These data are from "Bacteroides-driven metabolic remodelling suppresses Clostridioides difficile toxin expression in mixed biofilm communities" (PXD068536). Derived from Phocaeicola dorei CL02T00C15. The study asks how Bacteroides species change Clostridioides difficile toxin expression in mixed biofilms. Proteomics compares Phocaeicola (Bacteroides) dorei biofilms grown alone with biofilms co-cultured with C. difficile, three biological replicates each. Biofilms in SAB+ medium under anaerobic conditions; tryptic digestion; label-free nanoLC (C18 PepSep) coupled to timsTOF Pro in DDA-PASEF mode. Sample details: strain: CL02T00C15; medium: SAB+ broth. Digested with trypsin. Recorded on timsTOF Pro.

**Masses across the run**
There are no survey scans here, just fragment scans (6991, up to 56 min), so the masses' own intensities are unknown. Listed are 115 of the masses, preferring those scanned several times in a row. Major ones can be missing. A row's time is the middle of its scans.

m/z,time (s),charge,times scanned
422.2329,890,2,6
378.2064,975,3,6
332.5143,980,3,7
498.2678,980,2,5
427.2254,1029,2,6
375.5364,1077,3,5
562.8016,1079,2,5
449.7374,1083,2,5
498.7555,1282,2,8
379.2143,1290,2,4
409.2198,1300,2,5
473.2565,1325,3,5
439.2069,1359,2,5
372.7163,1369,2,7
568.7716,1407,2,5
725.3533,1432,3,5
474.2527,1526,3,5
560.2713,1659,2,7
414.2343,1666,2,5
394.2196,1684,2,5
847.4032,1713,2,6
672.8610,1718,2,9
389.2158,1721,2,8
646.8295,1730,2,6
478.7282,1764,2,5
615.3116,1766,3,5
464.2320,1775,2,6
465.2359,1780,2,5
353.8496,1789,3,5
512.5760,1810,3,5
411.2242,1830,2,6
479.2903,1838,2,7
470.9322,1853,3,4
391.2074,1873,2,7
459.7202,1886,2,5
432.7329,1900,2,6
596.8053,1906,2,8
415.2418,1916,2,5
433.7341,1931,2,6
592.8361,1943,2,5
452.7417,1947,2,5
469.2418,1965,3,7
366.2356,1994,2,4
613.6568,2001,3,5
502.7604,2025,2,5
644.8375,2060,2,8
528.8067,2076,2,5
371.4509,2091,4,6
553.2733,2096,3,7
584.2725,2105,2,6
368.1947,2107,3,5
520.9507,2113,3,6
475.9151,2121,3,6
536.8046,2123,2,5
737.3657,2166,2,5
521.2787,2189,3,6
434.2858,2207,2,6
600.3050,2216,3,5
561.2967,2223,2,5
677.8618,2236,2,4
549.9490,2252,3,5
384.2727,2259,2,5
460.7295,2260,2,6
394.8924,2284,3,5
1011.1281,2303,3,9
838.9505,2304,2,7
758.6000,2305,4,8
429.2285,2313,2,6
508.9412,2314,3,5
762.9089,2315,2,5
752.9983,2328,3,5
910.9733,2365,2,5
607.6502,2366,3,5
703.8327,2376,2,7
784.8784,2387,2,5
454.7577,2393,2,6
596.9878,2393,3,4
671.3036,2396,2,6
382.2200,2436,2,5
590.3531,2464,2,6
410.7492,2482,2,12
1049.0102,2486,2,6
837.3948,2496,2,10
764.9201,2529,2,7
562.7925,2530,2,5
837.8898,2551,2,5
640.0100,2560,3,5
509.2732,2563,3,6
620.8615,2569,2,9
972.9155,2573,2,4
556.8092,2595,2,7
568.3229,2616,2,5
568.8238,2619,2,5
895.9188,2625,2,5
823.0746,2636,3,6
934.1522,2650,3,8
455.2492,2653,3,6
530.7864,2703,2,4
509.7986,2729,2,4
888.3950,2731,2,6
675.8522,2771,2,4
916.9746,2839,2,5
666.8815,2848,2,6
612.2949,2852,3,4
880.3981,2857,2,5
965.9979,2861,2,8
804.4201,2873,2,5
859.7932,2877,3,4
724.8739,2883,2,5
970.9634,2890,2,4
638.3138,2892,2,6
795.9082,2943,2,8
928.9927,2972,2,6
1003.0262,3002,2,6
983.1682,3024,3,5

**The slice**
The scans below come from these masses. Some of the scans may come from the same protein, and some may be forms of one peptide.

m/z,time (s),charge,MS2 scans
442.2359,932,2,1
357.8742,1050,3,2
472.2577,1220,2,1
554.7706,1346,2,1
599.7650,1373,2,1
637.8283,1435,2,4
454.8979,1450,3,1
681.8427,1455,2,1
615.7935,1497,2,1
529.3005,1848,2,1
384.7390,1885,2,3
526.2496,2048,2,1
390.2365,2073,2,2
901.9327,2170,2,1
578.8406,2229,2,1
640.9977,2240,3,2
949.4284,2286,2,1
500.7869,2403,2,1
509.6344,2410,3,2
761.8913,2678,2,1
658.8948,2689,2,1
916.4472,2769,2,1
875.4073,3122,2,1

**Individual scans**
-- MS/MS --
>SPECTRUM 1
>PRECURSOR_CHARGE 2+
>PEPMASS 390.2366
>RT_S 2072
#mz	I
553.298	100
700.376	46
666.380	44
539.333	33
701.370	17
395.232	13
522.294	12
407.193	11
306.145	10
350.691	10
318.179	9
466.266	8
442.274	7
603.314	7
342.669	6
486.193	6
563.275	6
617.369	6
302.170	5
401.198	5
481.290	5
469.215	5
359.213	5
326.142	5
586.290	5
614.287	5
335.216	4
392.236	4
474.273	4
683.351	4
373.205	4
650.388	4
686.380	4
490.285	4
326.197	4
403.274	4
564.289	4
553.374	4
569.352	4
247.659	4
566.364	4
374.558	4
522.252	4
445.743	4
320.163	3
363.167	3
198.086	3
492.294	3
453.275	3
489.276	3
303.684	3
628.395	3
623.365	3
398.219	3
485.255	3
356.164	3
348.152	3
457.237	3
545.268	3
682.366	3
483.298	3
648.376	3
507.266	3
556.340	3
Potential peptides: {"LLSAFTK": "70%"}
Source protein: SusD/RagB family nutrient-binding outer membrane lipoprotein (E1J06_18920, A0A4R4HEP0), if the peptide is right
Interpreted peaks:
ion	m/z
y3 +FTK	395.232
y4 +A	466.266
y5 +S	553.298
y6 +L	666.380
y6-H2O	648.376
int SAF	306.145
int AFT	320.163
int SAFT	407.193

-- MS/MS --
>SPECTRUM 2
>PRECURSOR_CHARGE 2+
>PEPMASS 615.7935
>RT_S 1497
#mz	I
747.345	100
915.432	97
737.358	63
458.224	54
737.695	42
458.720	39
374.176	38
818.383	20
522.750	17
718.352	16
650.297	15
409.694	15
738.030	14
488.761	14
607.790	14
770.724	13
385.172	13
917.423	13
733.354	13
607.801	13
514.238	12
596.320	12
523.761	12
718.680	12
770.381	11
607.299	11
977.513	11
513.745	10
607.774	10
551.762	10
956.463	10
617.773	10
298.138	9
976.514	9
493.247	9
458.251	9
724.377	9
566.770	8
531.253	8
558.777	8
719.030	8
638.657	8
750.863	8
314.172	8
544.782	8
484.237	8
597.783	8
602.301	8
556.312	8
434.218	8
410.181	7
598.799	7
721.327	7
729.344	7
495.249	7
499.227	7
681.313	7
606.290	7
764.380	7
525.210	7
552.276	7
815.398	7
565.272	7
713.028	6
Potential peptides: {"VSEPAPTDQMR": "99%"}
Source protein: SusD/RagB family nutrient-binding outer membrane lipoprotein (E1J06_18920, A0A4R4HEP0)
Interpreted peaks:
ion	m/z
y3 +QMR	434.218
y5 +TD	650.297
y6 +P	747.345
y6^2	374.176
y7 +A	818.383
y7^2	409.694
y8 +P	915.432
y8^2	458.224
y9^2 +E	522.750
b5	484.237
y6-H2O	729.344
b3-H2O	298.138
int SEPA	385.172

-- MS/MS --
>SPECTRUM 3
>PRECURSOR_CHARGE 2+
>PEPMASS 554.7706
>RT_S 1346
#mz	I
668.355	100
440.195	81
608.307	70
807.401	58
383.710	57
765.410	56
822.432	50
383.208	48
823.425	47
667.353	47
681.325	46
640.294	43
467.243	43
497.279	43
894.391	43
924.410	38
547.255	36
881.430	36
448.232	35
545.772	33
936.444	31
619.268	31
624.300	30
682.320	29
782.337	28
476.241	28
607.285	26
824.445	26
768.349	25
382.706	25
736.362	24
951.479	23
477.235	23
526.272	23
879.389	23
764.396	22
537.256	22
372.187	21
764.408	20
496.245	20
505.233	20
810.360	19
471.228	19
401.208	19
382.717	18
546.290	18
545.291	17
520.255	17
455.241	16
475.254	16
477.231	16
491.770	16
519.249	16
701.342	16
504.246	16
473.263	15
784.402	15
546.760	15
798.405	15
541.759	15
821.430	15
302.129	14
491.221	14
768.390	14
Potential peptides: {"ATEAQFAENK": "90%"}
Source protein: Peptidyl-prolyl cis-trans isomerase (FSA04_17725, A0A5C6KBL2)
Interpreted peaks:
ion	m/z
y5	608.307
y6 +Q	736.362
y7 +A	807.401
y8 +E	936.444
y9^2 +T	519.249
y3-H2O	372.187
Further peaks fit a co-eluting peptide: SVNEGFSGGEK [z=2] - y5 477.231, y6 624.300, y7 681.325, y8 810.360, y9 924.410

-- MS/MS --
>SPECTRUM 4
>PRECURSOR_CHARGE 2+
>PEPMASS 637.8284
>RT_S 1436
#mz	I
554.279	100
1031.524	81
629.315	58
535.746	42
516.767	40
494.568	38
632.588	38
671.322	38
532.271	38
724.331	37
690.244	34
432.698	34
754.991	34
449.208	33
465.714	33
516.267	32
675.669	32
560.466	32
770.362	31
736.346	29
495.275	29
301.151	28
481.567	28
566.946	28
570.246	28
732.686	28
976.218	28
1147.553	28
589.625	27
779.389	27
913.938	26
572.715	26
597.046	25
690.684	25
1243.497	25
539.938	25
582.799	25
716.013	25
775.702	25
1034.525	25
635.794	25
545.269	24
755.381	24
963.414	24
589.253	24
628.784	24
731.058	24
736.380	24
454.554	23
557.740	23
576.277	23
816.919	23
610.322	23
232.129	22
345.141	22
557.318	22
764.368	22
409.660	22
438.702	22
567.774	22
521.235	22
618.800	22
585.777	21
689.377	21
Potential peptides: {"KDPSELTVEEK": "60%"}
Source protein: C4-type zinc ribbon domain-containing protein (QNN11_14095, A0AA95HQ39), if the peptide is right
Interpreted peaks:
ion	m/z
y9	1031.524
y9^2	516.267
p-NH3^2	629.315
y9^2 iso1	516.767

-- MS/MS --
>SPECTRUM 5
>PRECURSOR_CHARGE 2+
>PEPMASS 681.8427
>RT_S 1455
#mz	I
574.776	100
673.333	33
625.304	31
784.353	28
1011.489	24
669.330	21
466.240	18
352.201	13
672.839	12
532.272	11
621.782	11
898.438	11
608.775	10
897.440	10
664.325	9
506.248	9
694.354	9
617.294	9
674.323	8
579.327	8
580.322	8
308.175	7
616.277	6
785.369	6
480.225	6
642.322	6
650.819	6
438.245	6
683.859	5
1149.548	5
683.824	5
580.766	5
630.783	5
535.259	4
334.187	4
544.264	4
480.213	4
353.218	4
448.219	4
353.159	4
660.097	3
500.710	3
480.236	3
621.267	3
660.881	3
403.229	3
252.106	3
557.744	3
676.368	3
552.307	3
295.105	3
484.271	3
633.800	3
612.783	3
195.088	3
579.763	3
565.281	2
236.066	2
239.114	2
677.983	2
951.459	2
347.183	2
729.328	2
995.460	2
Potential peptides: {"LTHNLDHELDR": "99%"}
Source protein: PDZ domain-containing protein (KSU80_03210, A0AB35C295)
Interpreted peaks:
ion	m/z
y3 +LDR	403.229
y4 +E	532.272
y5 +H	669.330
y6 +D	784.353
y7 +L	897.440
y8 +N	1011.489
y8^2	506.248
y9^2 +H	574.776
y10^2 +T	625.304
b3 +LTH	352.201
b4 +N	466.240
b5 +L	579.327
b6 +D	694.354
b3-H2O	334.187
a4	438.245
p-H2O^2	672.839
p-NH3^2	673.333
int TH	239.114
int THN	353.159
y7 iso1	898.438

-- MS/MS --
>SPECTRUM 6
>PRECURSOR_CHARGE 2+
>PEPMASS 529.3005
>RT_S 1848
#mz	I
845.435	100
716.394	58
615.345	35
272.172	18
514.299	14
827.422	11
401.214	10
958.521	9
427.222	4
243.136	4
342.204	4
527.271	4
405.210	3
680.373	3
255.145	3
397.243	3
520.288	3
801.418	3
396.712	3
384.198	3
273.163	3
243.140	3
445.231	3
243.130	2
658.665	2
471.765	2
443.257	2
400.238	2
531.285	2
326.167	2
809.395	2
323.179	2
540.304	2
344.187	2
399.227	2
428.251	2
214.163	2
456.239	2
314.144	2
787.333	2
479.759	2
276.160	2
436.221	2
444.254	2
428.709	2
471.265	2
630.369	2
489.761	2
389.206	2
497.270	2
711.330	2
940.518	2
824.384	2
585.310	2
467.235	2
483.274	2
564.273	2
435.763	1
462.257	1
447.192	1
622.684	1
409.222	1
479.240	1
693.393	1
Potential peptides: {"VLETTIEPR": "99%"}
Source protein: C4-type zinc ribbon domain-containing protein (QNN11_14095, A0AA95HQ39)
Interpreted peaks:
ion	m/z
y2 +PR	272.172
y3 +E	401.214
y4 +I	514.299
y5 +T	615.345
y6 +T	716.394
y7 +E	845.435
y8 +L	958.521
y8^2	479.759
b3 +VLE	342.204
y2-NH3	255.145
y4-NH3	497.270
y7-H2O	827.422
y8-H2O	940.518
p-H2O^2	520.288
int LE	243.136
int LETT	445.231

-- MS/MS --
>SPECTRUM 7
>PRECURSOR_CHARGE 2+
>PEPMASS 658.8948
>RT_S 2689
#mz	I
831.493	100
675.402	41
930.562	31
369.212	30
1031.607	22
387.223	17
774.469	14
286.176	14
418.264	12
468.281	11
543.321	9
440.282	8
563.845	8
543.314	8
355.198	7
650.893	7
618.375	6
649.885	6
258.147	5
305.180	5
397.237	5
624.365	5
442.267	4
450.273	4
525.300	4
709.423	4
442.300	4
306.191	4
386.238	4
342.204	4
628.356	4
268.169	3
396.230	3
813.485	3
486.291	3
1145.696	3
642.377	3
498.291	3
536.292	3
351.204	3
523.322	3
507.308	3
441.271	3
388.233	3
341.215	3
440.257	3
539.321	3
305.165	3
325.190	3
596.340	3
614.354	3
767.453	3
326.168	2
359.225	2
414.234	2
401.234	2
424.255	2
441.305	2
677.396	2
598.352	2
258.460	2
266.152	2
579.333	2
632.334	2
Potential peptides: {"TALTVGVGTVLSAK": "99%"}
Source protein: Glucosamine-6-phosphate deaminase (nagB, A0A5C6KSB9)
Interpreted peaks:
ion	m/z
y3 +SAK	305.180
y4 +L	418.264
y6 +TV	618.375
y7 +G	675.402
y8 +V	774.469
y9 +G	831.493
y10 +V	930.562
y11 +T	1031.607
b3 +TAL	286.176
b4 +T	387.223
b5 +V	486.291
b6 +G	543.314
b7 +V	642.377
y4-NH3	401.234
y9-H2O	813.485
y11-H2O^2	507.308
y12-H2O^2	563.845
b4-H2O	369.212
b5-H2O	468.281
b6-H2O	525.300
b7-H2O	624.365
a4	359.225
p-H2O^2	649.885

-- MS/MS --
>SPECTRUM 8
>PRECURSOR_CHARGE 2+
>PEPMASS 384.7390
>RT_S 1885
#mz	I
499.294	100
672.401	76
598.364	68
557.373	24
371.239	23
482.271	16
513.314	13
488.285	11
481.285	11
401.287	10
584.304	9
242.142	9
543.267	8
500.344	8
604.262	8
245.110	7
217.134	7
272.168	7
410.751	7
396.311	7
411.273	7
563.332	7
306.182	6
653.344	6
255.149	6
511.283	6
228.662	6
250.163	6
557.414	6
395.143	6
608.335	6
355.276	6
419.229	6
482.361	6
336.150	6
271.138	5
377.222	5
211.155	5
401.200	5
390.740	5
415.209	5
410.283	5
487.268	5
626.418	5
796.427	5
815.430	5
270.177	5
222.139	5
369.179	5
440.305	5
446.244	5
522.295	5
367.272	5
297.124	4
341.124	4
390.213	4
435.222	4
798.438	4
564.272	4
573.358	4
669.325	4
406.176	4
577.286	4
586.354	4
Potential peptides: {"GLVQVPR": "98%"}
Source protein: PDZ domain-containing protein (KSU80_03210, A0AB35C295)
Interpreted peaks:
ion	m/z
y2 +PR	272.168
y3 +V	371.239
y4 +Q	499.294
y5 +V	598.364
b3 +GLV	270.177
y2-NH3	255.149
y4-H2O	481.285
y4-NH3	482.271

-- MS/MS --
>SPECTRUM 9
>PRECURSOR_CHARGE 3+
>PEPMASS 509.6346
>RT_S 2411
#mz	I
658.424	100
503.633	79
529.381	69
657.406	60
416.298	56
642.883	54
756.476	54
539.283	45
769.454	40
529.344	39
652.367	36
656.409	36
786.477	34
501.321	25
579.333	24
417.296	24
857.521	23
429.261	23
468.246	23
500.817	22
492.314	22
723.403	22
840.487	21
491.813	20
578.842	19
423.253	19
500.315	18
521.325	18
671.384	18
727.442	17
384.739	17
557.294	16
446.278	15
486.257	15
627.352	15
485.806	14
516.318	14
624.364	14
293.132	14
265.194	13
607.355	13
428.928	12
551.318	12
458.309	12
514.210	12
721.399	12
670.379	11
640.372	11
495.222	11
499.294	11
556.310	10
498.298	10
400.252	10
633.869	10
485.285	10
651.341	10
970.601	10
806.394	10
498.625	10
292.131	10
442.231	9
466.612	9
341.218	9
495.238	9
Potential peptides: {"EIKDAIAQEILKR": "99%"}
Source protein: PDZ domain-containing protein (KSU80_03210, A0AB35C295)
Interpreted peaks:
ion	m/z
y3 +LKR	416.298
y4 +I	529.381
y4^2	265.194
y5 +E	658.424
y6 +Q	786.477
y7 +A	857.521
y7^2	429.261
y8 +I	970.601
y8^2	485.806
y9^2 +A	521.325
y10^2 +D	578.842
y11^2 +K	642.883
y11^3	428.928
b4	486.257
b5 +A	557.294
b6 +I	670.379
b10^2	556.310
y6-NH3	769.454
y6-H2O^2	384.739
y7-NH3	840.487
y11-H2O^2	633.869
b4-H2O	468.246
b5-H2O	539.283
b6-H2O	652.367
b7-H2O	723.403
p-H2O^3	503.633
int IAQE	442.231

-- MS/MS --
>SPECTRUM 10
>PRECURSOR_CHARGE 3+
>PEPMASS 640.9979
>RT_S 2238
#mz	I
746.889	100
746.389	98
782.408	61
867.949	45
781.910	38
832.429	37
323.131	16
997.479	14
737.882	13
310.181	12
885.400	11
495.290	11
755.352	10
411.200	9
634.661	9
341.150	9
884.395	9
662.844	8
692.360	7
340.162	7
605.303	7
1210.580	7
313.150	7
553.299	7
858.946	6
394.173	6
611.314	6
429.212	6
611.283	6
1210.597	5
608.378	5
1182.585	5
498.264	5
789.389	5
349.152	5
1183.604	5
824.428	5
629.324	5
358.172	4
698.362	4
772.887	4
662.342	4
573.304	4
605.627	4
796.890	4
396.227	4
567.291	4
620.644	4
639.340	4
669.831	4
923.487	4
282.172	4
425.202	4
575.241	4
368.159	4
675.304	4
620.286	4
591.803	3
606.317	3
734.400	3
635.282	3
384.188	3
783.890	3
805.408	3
Potential peptides: no confident match
Some peaks fit a peptide that may have been co-isolated: ANATAPAINVIESDKDYK [z=3] - b4 358.172, y3 425.202, b5 429.212, y4 553.299, y6 755.352, b9 824.428, y7 884.395, y8 997.479, y10 1210.597

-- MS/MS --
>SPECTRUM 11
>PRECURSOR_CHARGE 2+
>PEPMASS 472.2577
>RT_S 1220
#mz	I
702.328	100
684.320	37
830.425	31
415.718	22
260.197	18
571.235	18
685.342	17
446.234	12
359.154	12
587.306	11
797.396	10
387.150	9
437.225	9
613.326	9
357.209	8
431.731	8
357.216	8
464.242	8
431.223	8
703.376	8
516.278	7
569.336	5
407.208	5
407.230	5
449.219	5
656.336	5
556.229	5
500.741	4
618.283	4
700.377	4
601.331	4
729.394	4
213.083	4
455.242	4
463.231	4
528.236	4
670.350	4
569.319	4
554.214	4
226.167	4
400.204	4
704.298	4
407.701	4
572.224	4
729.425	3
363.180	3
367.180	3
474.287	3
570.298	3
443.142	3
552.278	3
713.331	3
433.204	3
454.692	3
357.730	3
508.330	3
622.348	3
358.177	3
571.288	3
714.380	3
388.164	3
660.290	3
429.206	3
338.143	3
Potential peptides: {"LKDDPDLK": "99%"}
Source protein: PDZ domain-containing protein (KSU80_03210, A0AB35C295)
Interpreted peaks:
ion	m/z
y2 +LK	260.197
y5 +DPD	587.306
y6 +D	702.328
y7 +K	830.425
y7^2	415.718
b3 +LKD	357.216
b6 +DPD	684.320
b7 +L	797.396
y4-NH3	455.242
y7-NH3^2	407.208
int KDD	359.154
int DDPD	443.142

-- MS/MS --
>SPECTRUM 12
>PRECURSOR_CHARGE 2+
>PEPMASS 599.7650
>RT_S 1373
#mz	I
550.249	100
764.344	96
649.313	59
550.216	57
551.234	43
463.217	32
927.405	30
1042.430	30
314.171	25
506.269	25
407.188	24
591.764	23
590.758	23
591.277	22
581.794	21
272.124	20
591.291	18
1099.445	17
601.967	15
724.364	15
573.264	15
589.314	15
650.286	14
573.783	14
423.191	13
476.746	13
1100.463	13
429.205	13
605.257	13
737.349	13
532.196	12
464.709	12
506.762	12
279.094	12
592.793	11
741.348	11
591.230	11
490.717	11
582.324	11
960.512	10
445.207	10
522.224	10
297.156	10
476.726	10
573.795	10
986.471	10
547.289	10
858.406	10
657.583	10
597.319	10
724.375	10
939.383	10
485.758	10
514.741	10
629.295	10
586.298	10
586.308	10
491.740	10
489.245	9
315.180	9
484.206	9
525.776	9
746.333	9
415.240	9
Potential peptides: {"VGDYDVSGSDGK": "99%"}
Source protein: Outer membrane beta-barrel protein (CE91St7_08150, A0A076IZ74)
Interpreted peaks:
ion	m/z
y5	463.217
y6 +S	550.249
y7 +V	649.313
y8 +D	764.344
y9 +Y	927.405
y10 +D	1042.430
y11 +G	1099.445
b3 +VGD	272.124
b5 +YD	550.216
y5-H2O	445.207
y8-H2O	746.333
b5-H2O	532.196
p-H2O^2	590.758

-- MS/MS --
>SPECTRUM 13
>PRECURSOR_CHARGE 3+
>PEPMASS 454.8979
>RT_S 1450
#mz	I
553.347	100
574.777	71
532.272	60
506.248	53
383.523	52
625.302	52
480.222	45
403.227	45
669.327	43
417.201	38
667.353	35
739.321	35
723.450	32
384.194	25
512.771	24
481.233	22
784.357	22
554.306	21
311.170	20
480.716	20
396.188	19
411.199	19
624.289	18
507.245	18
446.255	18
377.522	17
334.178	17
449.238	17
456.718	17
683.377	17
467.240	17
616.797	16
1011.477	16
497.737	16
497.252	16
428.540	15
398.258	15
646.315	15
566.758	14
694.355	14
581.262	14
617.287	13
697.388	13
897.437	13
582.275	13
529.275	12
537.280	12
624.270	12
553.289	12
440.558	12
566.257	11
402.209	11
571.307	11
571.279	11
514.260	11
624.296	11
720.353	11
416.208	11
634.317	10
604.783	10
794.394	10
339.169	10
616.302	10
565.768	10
Same neutral mass as scan 5, in a different charge state and at about the same time. Recurring here: scan 5's y4, y5, y6, y7, y8, y8^2, y9^2 and y10^2.
Potential peptides: {"LTHNLDHELDR": "99%"}
Source protein: PDZ domain-containing protein (KSU80_03210, A0AB35C295)
Interpreted peaks:
ion	m/z
y3 +LDR	403.227
y4 +E	532.272
y5 +H	669.327
y6 +D	784.357
y7 +L	897.437
y8 +N	1011.477
y8^2	506.248
y9^2 +H	574.777
y10^2 +T	625.302
y10^3	417.201
b6	694.355
b7^2 +H	416.208
b9^2 +EL	537.280
y4-H2O	514.260
y8-NH3^2	497.737
y9-H2O^2	565.768
y9-NH3^2	566.257
y10-H2O^2	616.302
y10-NH3^2	616.797
b6-NH3^2	339.169
int HNLD	480.222
y9-NH3^2 iso1	566.758

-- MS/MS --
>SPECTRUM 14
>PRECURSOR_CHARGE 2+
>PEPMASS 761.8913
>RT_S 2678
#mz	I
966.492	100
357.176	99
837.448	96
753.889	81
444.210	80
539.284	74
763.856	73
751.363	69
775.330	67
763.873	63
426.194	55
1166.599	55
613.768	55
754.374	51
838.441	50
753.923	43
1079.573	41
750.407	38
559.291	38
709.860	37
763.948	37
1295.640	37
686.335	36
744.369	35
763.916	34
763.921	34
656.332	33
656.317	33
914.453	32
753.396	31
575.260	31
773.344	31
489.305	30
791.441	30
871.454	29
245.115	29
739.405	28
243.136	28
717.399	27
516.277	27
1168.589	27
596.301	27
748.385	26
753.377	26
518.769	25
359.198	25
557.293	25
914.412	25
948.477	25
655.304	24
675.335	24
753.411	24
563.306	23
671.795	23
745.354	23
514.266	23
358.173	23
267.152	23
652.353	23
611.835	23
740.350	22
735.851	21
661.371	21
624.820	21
Potential peptides: {"NIESIESNFTQIK": "99%"}
Source protein: Outer membrane lipoprotein carrier protein LolA (GKD17_21815, A0A858XSI4)
Interpreted peaks:
ion	m/z
y4	489.305
y6 +NF	750.407
y7 +S	837.448
y8 +E	966.492
y9 +I	1079.573
y10 +S	1166.599
y11 +E	1295.640
b3 +NIE	357.176
b4 +S	444.210
b5 +I	557.293
b6 +E	686.335
y8-H2O	948.477
b4-H2O	426.194
b5-H2O	539.284
p-NH3^2	753.377

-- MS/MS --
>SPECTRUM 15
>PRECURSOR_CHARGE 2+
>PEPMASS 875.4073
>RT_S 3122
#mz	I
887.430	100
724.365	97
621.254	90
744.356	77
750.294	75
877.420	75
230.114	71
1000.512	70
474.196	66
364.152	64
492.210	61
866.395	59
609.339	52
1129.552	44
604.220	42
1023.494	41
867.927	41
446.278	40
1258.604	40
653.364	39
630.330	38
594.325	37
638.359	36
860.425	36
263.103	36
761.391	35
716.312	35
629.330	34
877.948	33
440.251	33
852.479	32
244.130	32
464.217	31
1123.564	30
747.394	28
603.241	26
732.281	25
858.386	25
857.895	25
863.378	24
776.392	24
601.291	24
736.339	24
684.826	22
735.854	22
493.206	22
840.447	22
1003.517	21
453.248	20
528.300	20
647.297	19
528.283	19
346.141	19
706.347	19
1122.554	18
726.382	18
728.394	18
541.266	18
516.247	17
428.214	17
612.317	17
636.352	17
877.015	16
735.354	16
Potential peptides: {"FDTQEELYDYWLK": "98%"}
Source protein: SusD/RagB family nutrient-binding outer membrane lipoprotein (E1J06_18920, A0A4R4HEP0)
Interpreted peaks:
ion	m/z
y3 +WLK	446.278
y4 +Y	609.339
y5 +D	724.365
y6 +Y	887.430
y7 +L	1000.512
y8 +E	1129.552
y9 +E	1258.604
y11^2 +TQ	744.356
b2 +FD	263.103
b3 +T	364.152
b4 +Q	492.210
b5 +E	621.254
b6 +E	750.294
b7 +L	863.378
y10-H2O^2	684.826
y11-H2O^2	735.354
b3-H2O	346.141
b4-H2O	474.196
b5-H2O	603.241
b5-NH3	604.220
b6-H2O	732.281
a4	464.217
p-H2O^2	866.395
int TQ	230.114
y11-H2O^2 iso1	735.854

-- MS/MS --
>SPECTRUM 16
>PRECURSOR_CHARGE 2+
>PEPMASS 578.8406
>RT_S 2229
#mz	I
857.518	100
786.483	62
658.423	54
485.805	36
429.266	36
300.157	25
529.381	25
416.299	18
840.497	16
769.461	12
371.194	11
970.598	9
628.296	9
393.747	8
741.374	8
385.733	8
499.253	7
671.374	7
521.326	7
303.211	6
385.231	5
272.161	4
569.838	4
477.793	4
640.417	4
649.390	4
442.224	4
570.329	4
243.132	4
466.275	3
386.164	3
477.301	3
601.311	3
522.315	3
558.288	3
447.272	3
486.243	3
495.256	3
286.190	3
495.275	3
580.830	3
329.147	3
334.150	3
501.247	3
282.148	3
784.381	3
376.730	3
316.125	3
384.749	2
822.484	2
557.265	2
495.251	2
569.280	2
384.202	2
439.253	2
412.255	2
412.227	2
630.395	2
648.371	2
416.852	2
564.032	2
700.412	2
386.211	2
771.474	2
Compared with scan 9, this peptide measures about 370.22 Da lighter. Shared peaks include scan 9's y4, y5, y6, y7, y7^2, y8, y8^2 and y9^2. Moved by the same mass: that scan's b6 to 300.157 (b3 here).
Potential peptides: {"DAIAQEILKR": "99%"}
Source protein: PDZ domain-containing protein (KSU80_03210, A0AB35C295)
Interpreted peaks:
ion	m/z
y2 +KR	303.211
y3 +L	416.299
y4 +I	529.381
y5 +E	658.423
y6 +Q	786.483
y6^2	393.747
y7 +A	857.518
y7^2	429.266
y8 +I	970.598
y8^2	485.805
y9^2 +A	521.326
b3 +DAI	300.157
b4 +A	371.194
b5 +Q	499.253
b6 +E	628.296
b7 +I	741.374
y2-NH3	286.190
y5-H2O	640.417
y6-NH3	769.461
y6-NH3^2	385.231
y7-NH3	840.497
y8-NH3^2	477.301
b3-H2O	282.148
a3	272.161
p-H2O^2	569.838
p-NH3^2	570.329
int AQE	329.147

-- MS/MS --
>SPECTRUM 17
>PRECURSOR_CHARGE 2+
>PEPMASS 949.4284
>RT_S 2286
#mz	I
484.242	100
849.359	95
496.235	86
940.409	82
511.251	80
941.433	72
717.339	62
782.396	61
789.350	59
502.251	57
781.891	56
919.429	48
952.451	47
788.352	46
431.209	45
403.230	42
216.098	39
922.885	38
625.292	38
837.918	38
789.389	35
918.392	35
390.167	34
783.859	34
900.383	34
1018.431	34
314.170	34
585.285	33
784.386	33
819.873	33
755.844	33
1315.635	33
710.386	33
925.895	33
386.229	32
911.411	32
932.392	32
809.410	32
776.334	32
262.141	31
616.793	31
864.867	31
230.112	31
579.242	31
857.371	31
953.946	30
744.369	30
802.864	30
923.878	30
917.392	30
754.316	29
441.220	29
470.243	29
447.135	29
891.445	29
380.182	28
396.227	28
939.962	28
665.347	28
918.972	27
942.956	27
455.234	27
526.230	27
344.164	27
Potential peptides: {"LSETATNYTEYEFSDK": "99%"}
Source protein: Outer membrane lipoprotein carrier protein LolA (GKD17_21815, A0A858XSI4)
Interpreted peaks:
ion	m/z
y2 +DK	262.141
y4 +FS	496.235
y5 +E	625.292
y6 +Y	788.352
y7 +E	917.392
y8 +T	1018.431
y14^2	849.359
b4	431.209
b5 +A	502.251
b7 +TN	717.339
y13-NH3^2	776.334
b5-H2O	484.242
b6-H2O	585.285
p-H2O^2	940.409

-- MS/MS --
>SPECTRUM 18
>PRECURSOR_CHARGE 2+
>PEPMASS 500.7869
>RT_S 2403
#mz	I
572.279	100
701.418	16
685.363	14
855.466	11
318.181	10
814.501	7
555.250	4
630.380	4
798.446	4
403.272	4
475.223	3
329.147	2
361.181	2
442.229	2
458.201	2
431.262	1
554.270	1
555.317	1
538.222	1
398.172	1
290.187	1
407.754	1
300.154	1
Relative to scan 16, the neutral mass is about 156.11 Da lighter. Shared peaks include scan 16's b3. Shifted by that mass, divided by the ion's charge: scan 16's y6 to 630.380 (y5 here), y7 to 701.418 (y6 here), y8 to 814.501 (y7 here), y8^2 to 407.754 (y7^2 here).
Potential peptides: {"DAIAQEILK": "90%"}
Source protein: PDZ domain-containing protein (KSU80_03210, A0AB35C295)
Interpreted peaks:
ion	m/z
y5	630.380
y6 +A	701.418
y7 +I	814.501
y7^2	407.754
b3 +DAI	300.154
Further peaks fit a co-eluting peptide: FGLIPNADR [z=2] - b3 318.181, y3 361.181, b4 431.262, y4 475.223, y5 572.279, y6 685.363, y7 798.446, y8 855.466

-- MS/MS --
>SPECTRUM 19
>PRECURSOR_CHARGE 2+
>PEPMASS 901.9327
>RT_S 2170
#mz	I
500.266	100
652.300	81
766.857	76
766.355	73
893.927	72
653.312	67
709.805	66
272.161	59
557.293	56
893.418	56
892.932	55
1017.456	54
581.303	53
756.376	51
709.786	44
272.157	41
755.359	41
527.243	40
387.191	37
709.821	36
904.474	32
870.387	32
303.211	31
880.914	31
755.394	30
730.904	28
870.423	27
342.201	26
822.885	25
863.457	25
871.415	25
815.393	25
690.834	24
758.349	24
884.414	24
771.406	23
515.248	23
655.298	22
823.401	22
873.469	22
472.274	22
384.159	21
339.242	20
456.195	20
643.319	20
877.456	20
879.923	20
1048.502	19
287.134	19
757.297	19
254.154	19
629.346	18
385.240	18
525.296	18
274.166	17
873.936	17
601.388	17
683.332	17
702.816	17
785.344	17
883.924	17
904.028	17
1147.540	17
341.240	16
Potential peptides: {"GTLIDGTQFDSSYDRK": "99%"}
Source protein: Peptidyl-prolyl cis-trans isomerase (FSA04_17725, A0A5C6KBL2)
Interpreted peaks:
ion	m/z
y2 +RK	303.211
y4 +YD	581.303
y6 +SS	755.359
y7 +D	870.387
y8 +F	1017.456
y11^2 +GTQ	652.300
y12^2 +D	709.805
y13^2 +I	766.355
y14^2 +L	822.885
b3 +GTL	272.161
b4 +I	385.240
b5 +D	500.266
b6 +G	557.293
b10	1048.502
b3-H2O	254.154
a5	472.274
p-H2O^2	892.932
p-NH3^2	893.418
int GTQ	287.134
int LID	342.201
y13^2 iso1	766.857
p-NH3^2 iso1	893.927

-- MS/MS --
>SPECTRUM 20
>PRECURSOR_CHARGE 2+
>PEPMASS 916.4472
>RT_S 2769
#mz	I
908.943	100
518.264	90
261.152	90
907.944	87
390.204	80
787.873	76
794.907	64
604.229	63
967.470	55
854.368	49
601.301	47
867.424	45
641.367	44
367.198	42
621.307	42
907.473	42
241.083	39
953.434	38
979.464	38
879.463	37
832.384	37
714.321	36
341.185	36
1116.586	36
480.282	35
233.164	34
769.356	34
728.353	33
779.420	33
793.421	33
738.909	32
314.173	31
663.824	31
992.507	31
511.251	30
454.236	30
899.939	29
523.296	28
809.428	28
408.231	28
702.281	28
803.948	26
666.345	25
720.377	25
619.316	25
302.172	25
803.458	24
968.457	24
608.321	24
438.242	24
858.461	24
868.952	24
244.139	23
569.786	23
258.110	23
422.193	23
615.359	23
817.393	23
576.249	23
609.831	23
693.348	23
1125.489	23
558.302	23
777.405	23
Potential peptides: {"DEEMVLHVGDQVLYGK": "90%"}
Source protein: Co-chaperonin GroES (groS, A0A076J271)
Interpreted peaks:
ion	m/z
y3 +YGK	367.198
y4 +L	480.282
y8	879.463
y10^2 +HV	558.302
b5	604.229
b7 +LH	854.368
b8 +V	953.434
b10 +GD	1125.489
p-NH3^2	907.944

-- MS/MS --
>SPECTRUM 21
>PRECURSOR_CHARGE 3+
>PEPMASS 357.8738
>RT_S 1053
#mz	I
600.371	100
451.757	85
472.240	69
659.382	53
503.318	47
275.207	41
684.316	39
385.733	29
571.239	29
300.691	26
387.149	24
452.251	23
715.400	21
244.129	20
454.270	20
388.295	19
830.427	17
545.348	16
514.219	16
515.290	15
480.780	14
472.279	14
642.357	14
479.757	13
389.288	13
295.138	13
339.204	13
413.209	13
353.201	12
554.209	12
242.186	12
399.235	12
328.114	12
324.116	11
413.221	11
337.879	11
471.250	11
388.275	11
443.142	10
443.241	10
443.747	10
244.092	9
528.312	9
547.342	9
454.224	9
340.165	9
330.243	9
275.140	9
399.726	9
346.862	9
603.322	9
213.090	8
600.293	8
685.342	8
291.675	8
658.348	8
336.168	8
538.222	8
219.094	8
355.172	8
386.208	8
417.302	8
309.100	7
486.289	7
Compared with scan 11, the neutral mass is about 128.10 Da heavier. Shared peaks include that scan's b6. Shifted by that mass, divided by the ion's charge: that scan's y2 to 388.295 (y3 here), y5 to 715.400 (y6 here), y6 to 830.427 (y7 here), y7^2 to 479.757 (y8^2 here).
Potential peptides: {"LKDDPDLKK": "99%"}
Source protein: PDZ domain-containing protein (KSU80_03210, A0AB35C295)
Interpreted peaks:
ion	m/z
y2 +KK	275.207
y3 +L	388.295
y4 +D	503.318
y5 +P	600.371
y5^2	300.691
y6 +D	715.400
y7 +D	830.427
y8^2 +K	479.757
b2 +LK	242.186
b4 +DD	472.240
b6 +PD	684.316
y4-NH3	486.289
y8-NH3^2	471.250
b3-H2O	339.204
b4-H2O	454.224
int DDP	328.114
int DDPD	443.142

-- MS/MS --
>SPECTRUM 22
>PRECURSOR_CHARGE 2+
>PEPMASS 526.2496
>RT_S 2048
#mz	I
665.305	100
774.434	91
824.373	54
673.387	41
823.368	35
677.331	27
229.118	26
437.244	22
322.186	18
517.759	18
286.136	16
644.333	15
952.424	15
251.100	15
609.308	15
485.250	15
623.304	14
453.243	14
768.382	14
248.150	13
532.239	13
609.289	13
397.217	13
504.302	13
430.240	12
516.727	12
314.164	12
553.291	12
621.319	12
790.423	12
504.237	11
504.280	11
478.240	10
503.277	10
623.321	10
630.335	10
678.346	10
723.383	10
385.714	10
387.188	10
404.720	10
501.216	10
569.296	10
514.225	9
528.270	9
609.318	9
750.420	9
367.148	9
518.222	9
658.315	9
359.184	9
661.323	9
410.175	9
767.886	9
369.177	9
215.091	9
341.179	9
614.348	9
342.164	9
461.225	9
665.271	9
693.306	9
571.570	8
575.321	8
Potential peptides: {"VEGTPMDFR": "99%"}
Source protein: Aldose 1-epimerase (FSA04_13215, A0A5C6L321)
Interpreted peaks:
ion	m/z
y2 +FR	322.186
y5 +PMD	665.305
y7 +GT	823.368
y8 +E	952.424
b2 +VE	229.118
b3 +G	286.136
b4 +T	387.188
b4-H2O	369.177

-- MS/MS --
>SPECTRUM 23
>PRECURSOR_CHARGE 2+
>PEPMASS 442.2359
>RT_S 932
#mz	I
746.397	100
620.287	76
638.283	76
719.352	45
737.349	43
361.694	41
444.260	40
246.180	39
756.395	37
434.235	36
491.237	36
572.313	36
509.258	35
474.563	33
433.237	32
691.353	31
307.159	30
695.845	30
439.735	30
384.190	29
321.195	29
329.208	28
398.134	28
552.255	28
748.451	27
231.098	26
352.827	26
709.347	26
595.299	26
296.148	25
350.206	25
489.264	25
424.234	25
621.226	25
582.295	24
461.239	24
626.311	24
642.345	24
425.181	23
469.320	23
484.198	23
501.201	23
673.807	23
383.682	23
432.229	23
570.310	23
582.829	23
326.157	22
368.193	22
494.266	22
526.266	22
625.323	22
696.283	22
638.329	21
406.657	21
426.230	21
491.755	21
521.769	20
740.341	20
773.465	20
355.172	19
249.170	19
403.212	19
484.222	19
Potential peptides: {"HSQVGEVK": "80%"}
Source protein: PDZ domain-containing protein (KSU80_03210, A0AB35C295), if the peptide is right
Interpreted peaks:
ion	m/z
y2 +VK	246.180
y7	746.397
b6	638.283
b7 +V	737.349
y6-NH3	642.345
b5-H2O	491.237
b6-H2O	620.287
b7-H2O	719.352
p-H2O^2	433.237

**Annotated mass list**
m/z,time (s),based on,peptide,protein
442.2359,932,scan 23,HSQVGEVK (uncertain),"PDZ domain-containing protein (A0AB35C295), if the peptide is right"
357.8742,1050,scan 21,LKDDPDLKK,PDZ domain-containing protein (A0AB35C295)
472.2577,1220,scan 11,LKDDPDLK,PDZ domain-containing protein (A0AB35C295)
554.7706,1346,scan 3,ATEAQFAENK,Peptidyl-prolyl cis-trans isomerase (A0A5C6KBL2)
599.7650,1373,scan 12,VGDYDVSGSDGK,Outer membrane beta-barrel protein (A0A076IZ74)
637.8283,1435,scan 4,KDPSELTVEEK (uncertain),"C4-type zinc ribbon domain-containing protein (A0AA95HQ39), if the peptide is right"
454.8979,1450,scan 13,LTHNLDHELDR,PDZ domain-containing protein (A0AB35C295)
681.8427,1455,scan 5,LTHNLDHELDR,PDZ domain-containing protein (A0AB35C295)
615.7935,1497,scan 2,VSEPAPTDQMR,SusD/RagB family nutrient-binding outer membrane lipoprotein (A0A4R4HEP0)
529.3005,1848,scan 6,VLETTIEPR,C4-type zinc ribbon domain-containing protein (A0AA95HQ39)
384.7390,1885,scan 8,GLVQVPR,PDZ domain-containing protein (A0AB35C295)
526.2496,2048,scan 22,VEGTPMDFR,Aldose 1-epimerase (A0A5C6L321)
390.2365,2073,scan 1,LLSAFTK (uncertain),"SusD/RagB family nutrient-binding outer membrane lipoprotein (A0A4R4HEP0), if the peptide is right"
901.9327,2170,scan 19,GTLIDGTQFDSSYDRK,Peptidyl-prolyl cis-trans isomerase (A0A5C6KBL2)
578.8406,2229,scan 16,DAIAQEILKR,PDZ domain-containing protein (A0AB35C295)
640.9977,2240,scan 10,unknown,-
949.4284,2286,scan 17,LSETATNYTEYEFSDK,Outer membrane lipoprotein carrier protein LolA (A0A858XSI4)
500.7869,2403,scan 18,DAIAQEILK,PDZ domain-containing protein (A0AB35C295)
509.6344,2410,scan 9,EIKDAIAQEILKR,PDZ domain-containing protein (A0AB35C295)
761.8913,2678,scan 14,NIESIESNFTQIK,Outer membrane lipoprotein carrier protein LolA (A0A858XSI4)
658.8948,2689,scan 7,TALTVGVGTVLSAK,nagB
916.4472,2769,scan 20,DEEMVLHVGDQVLYGK,groS
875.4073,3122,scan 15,FDTQEELYDYWLK,SusD/RagB family nutrient-binding outer membrane lipoprotein (A0A4R4HEP0)

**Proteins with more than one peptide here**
- Scans 2 and 15: 2 peptides of SusD/RagB family nutrient-binding outer membrane lipoprotein (E1J06_18920, A0A4R4HEP0). These scans cover residues 163-175 and 564-574 of its 619 residues. Scan 1 may belong here too.
- Scans 3 and 19: 2 peptides of Peptidyl-prolyl cis-trans isomerase (FSA04_17725, A0A5C6KBL2). These scans cover residues 154-163 and 211-226 of its 288 residues.
- Scans 5, 8, 9, 11, 13, 16, 18 and 21: 7 peptides of PDZ domain-containing protein (KSU80_03210, A0AB35C295). These scans cover residues 331-337, 499-509, 513-525 and 537-545 of its 564 residues. Scan 23 may belong here too.
- Scans 14 and 17: 2 peptides of Outer membrane lipoprotein carrier protein LolA (GKD17_21815, A0A858XSI4). These scans cover residues 42-54 and 182-197 of its 211 residues.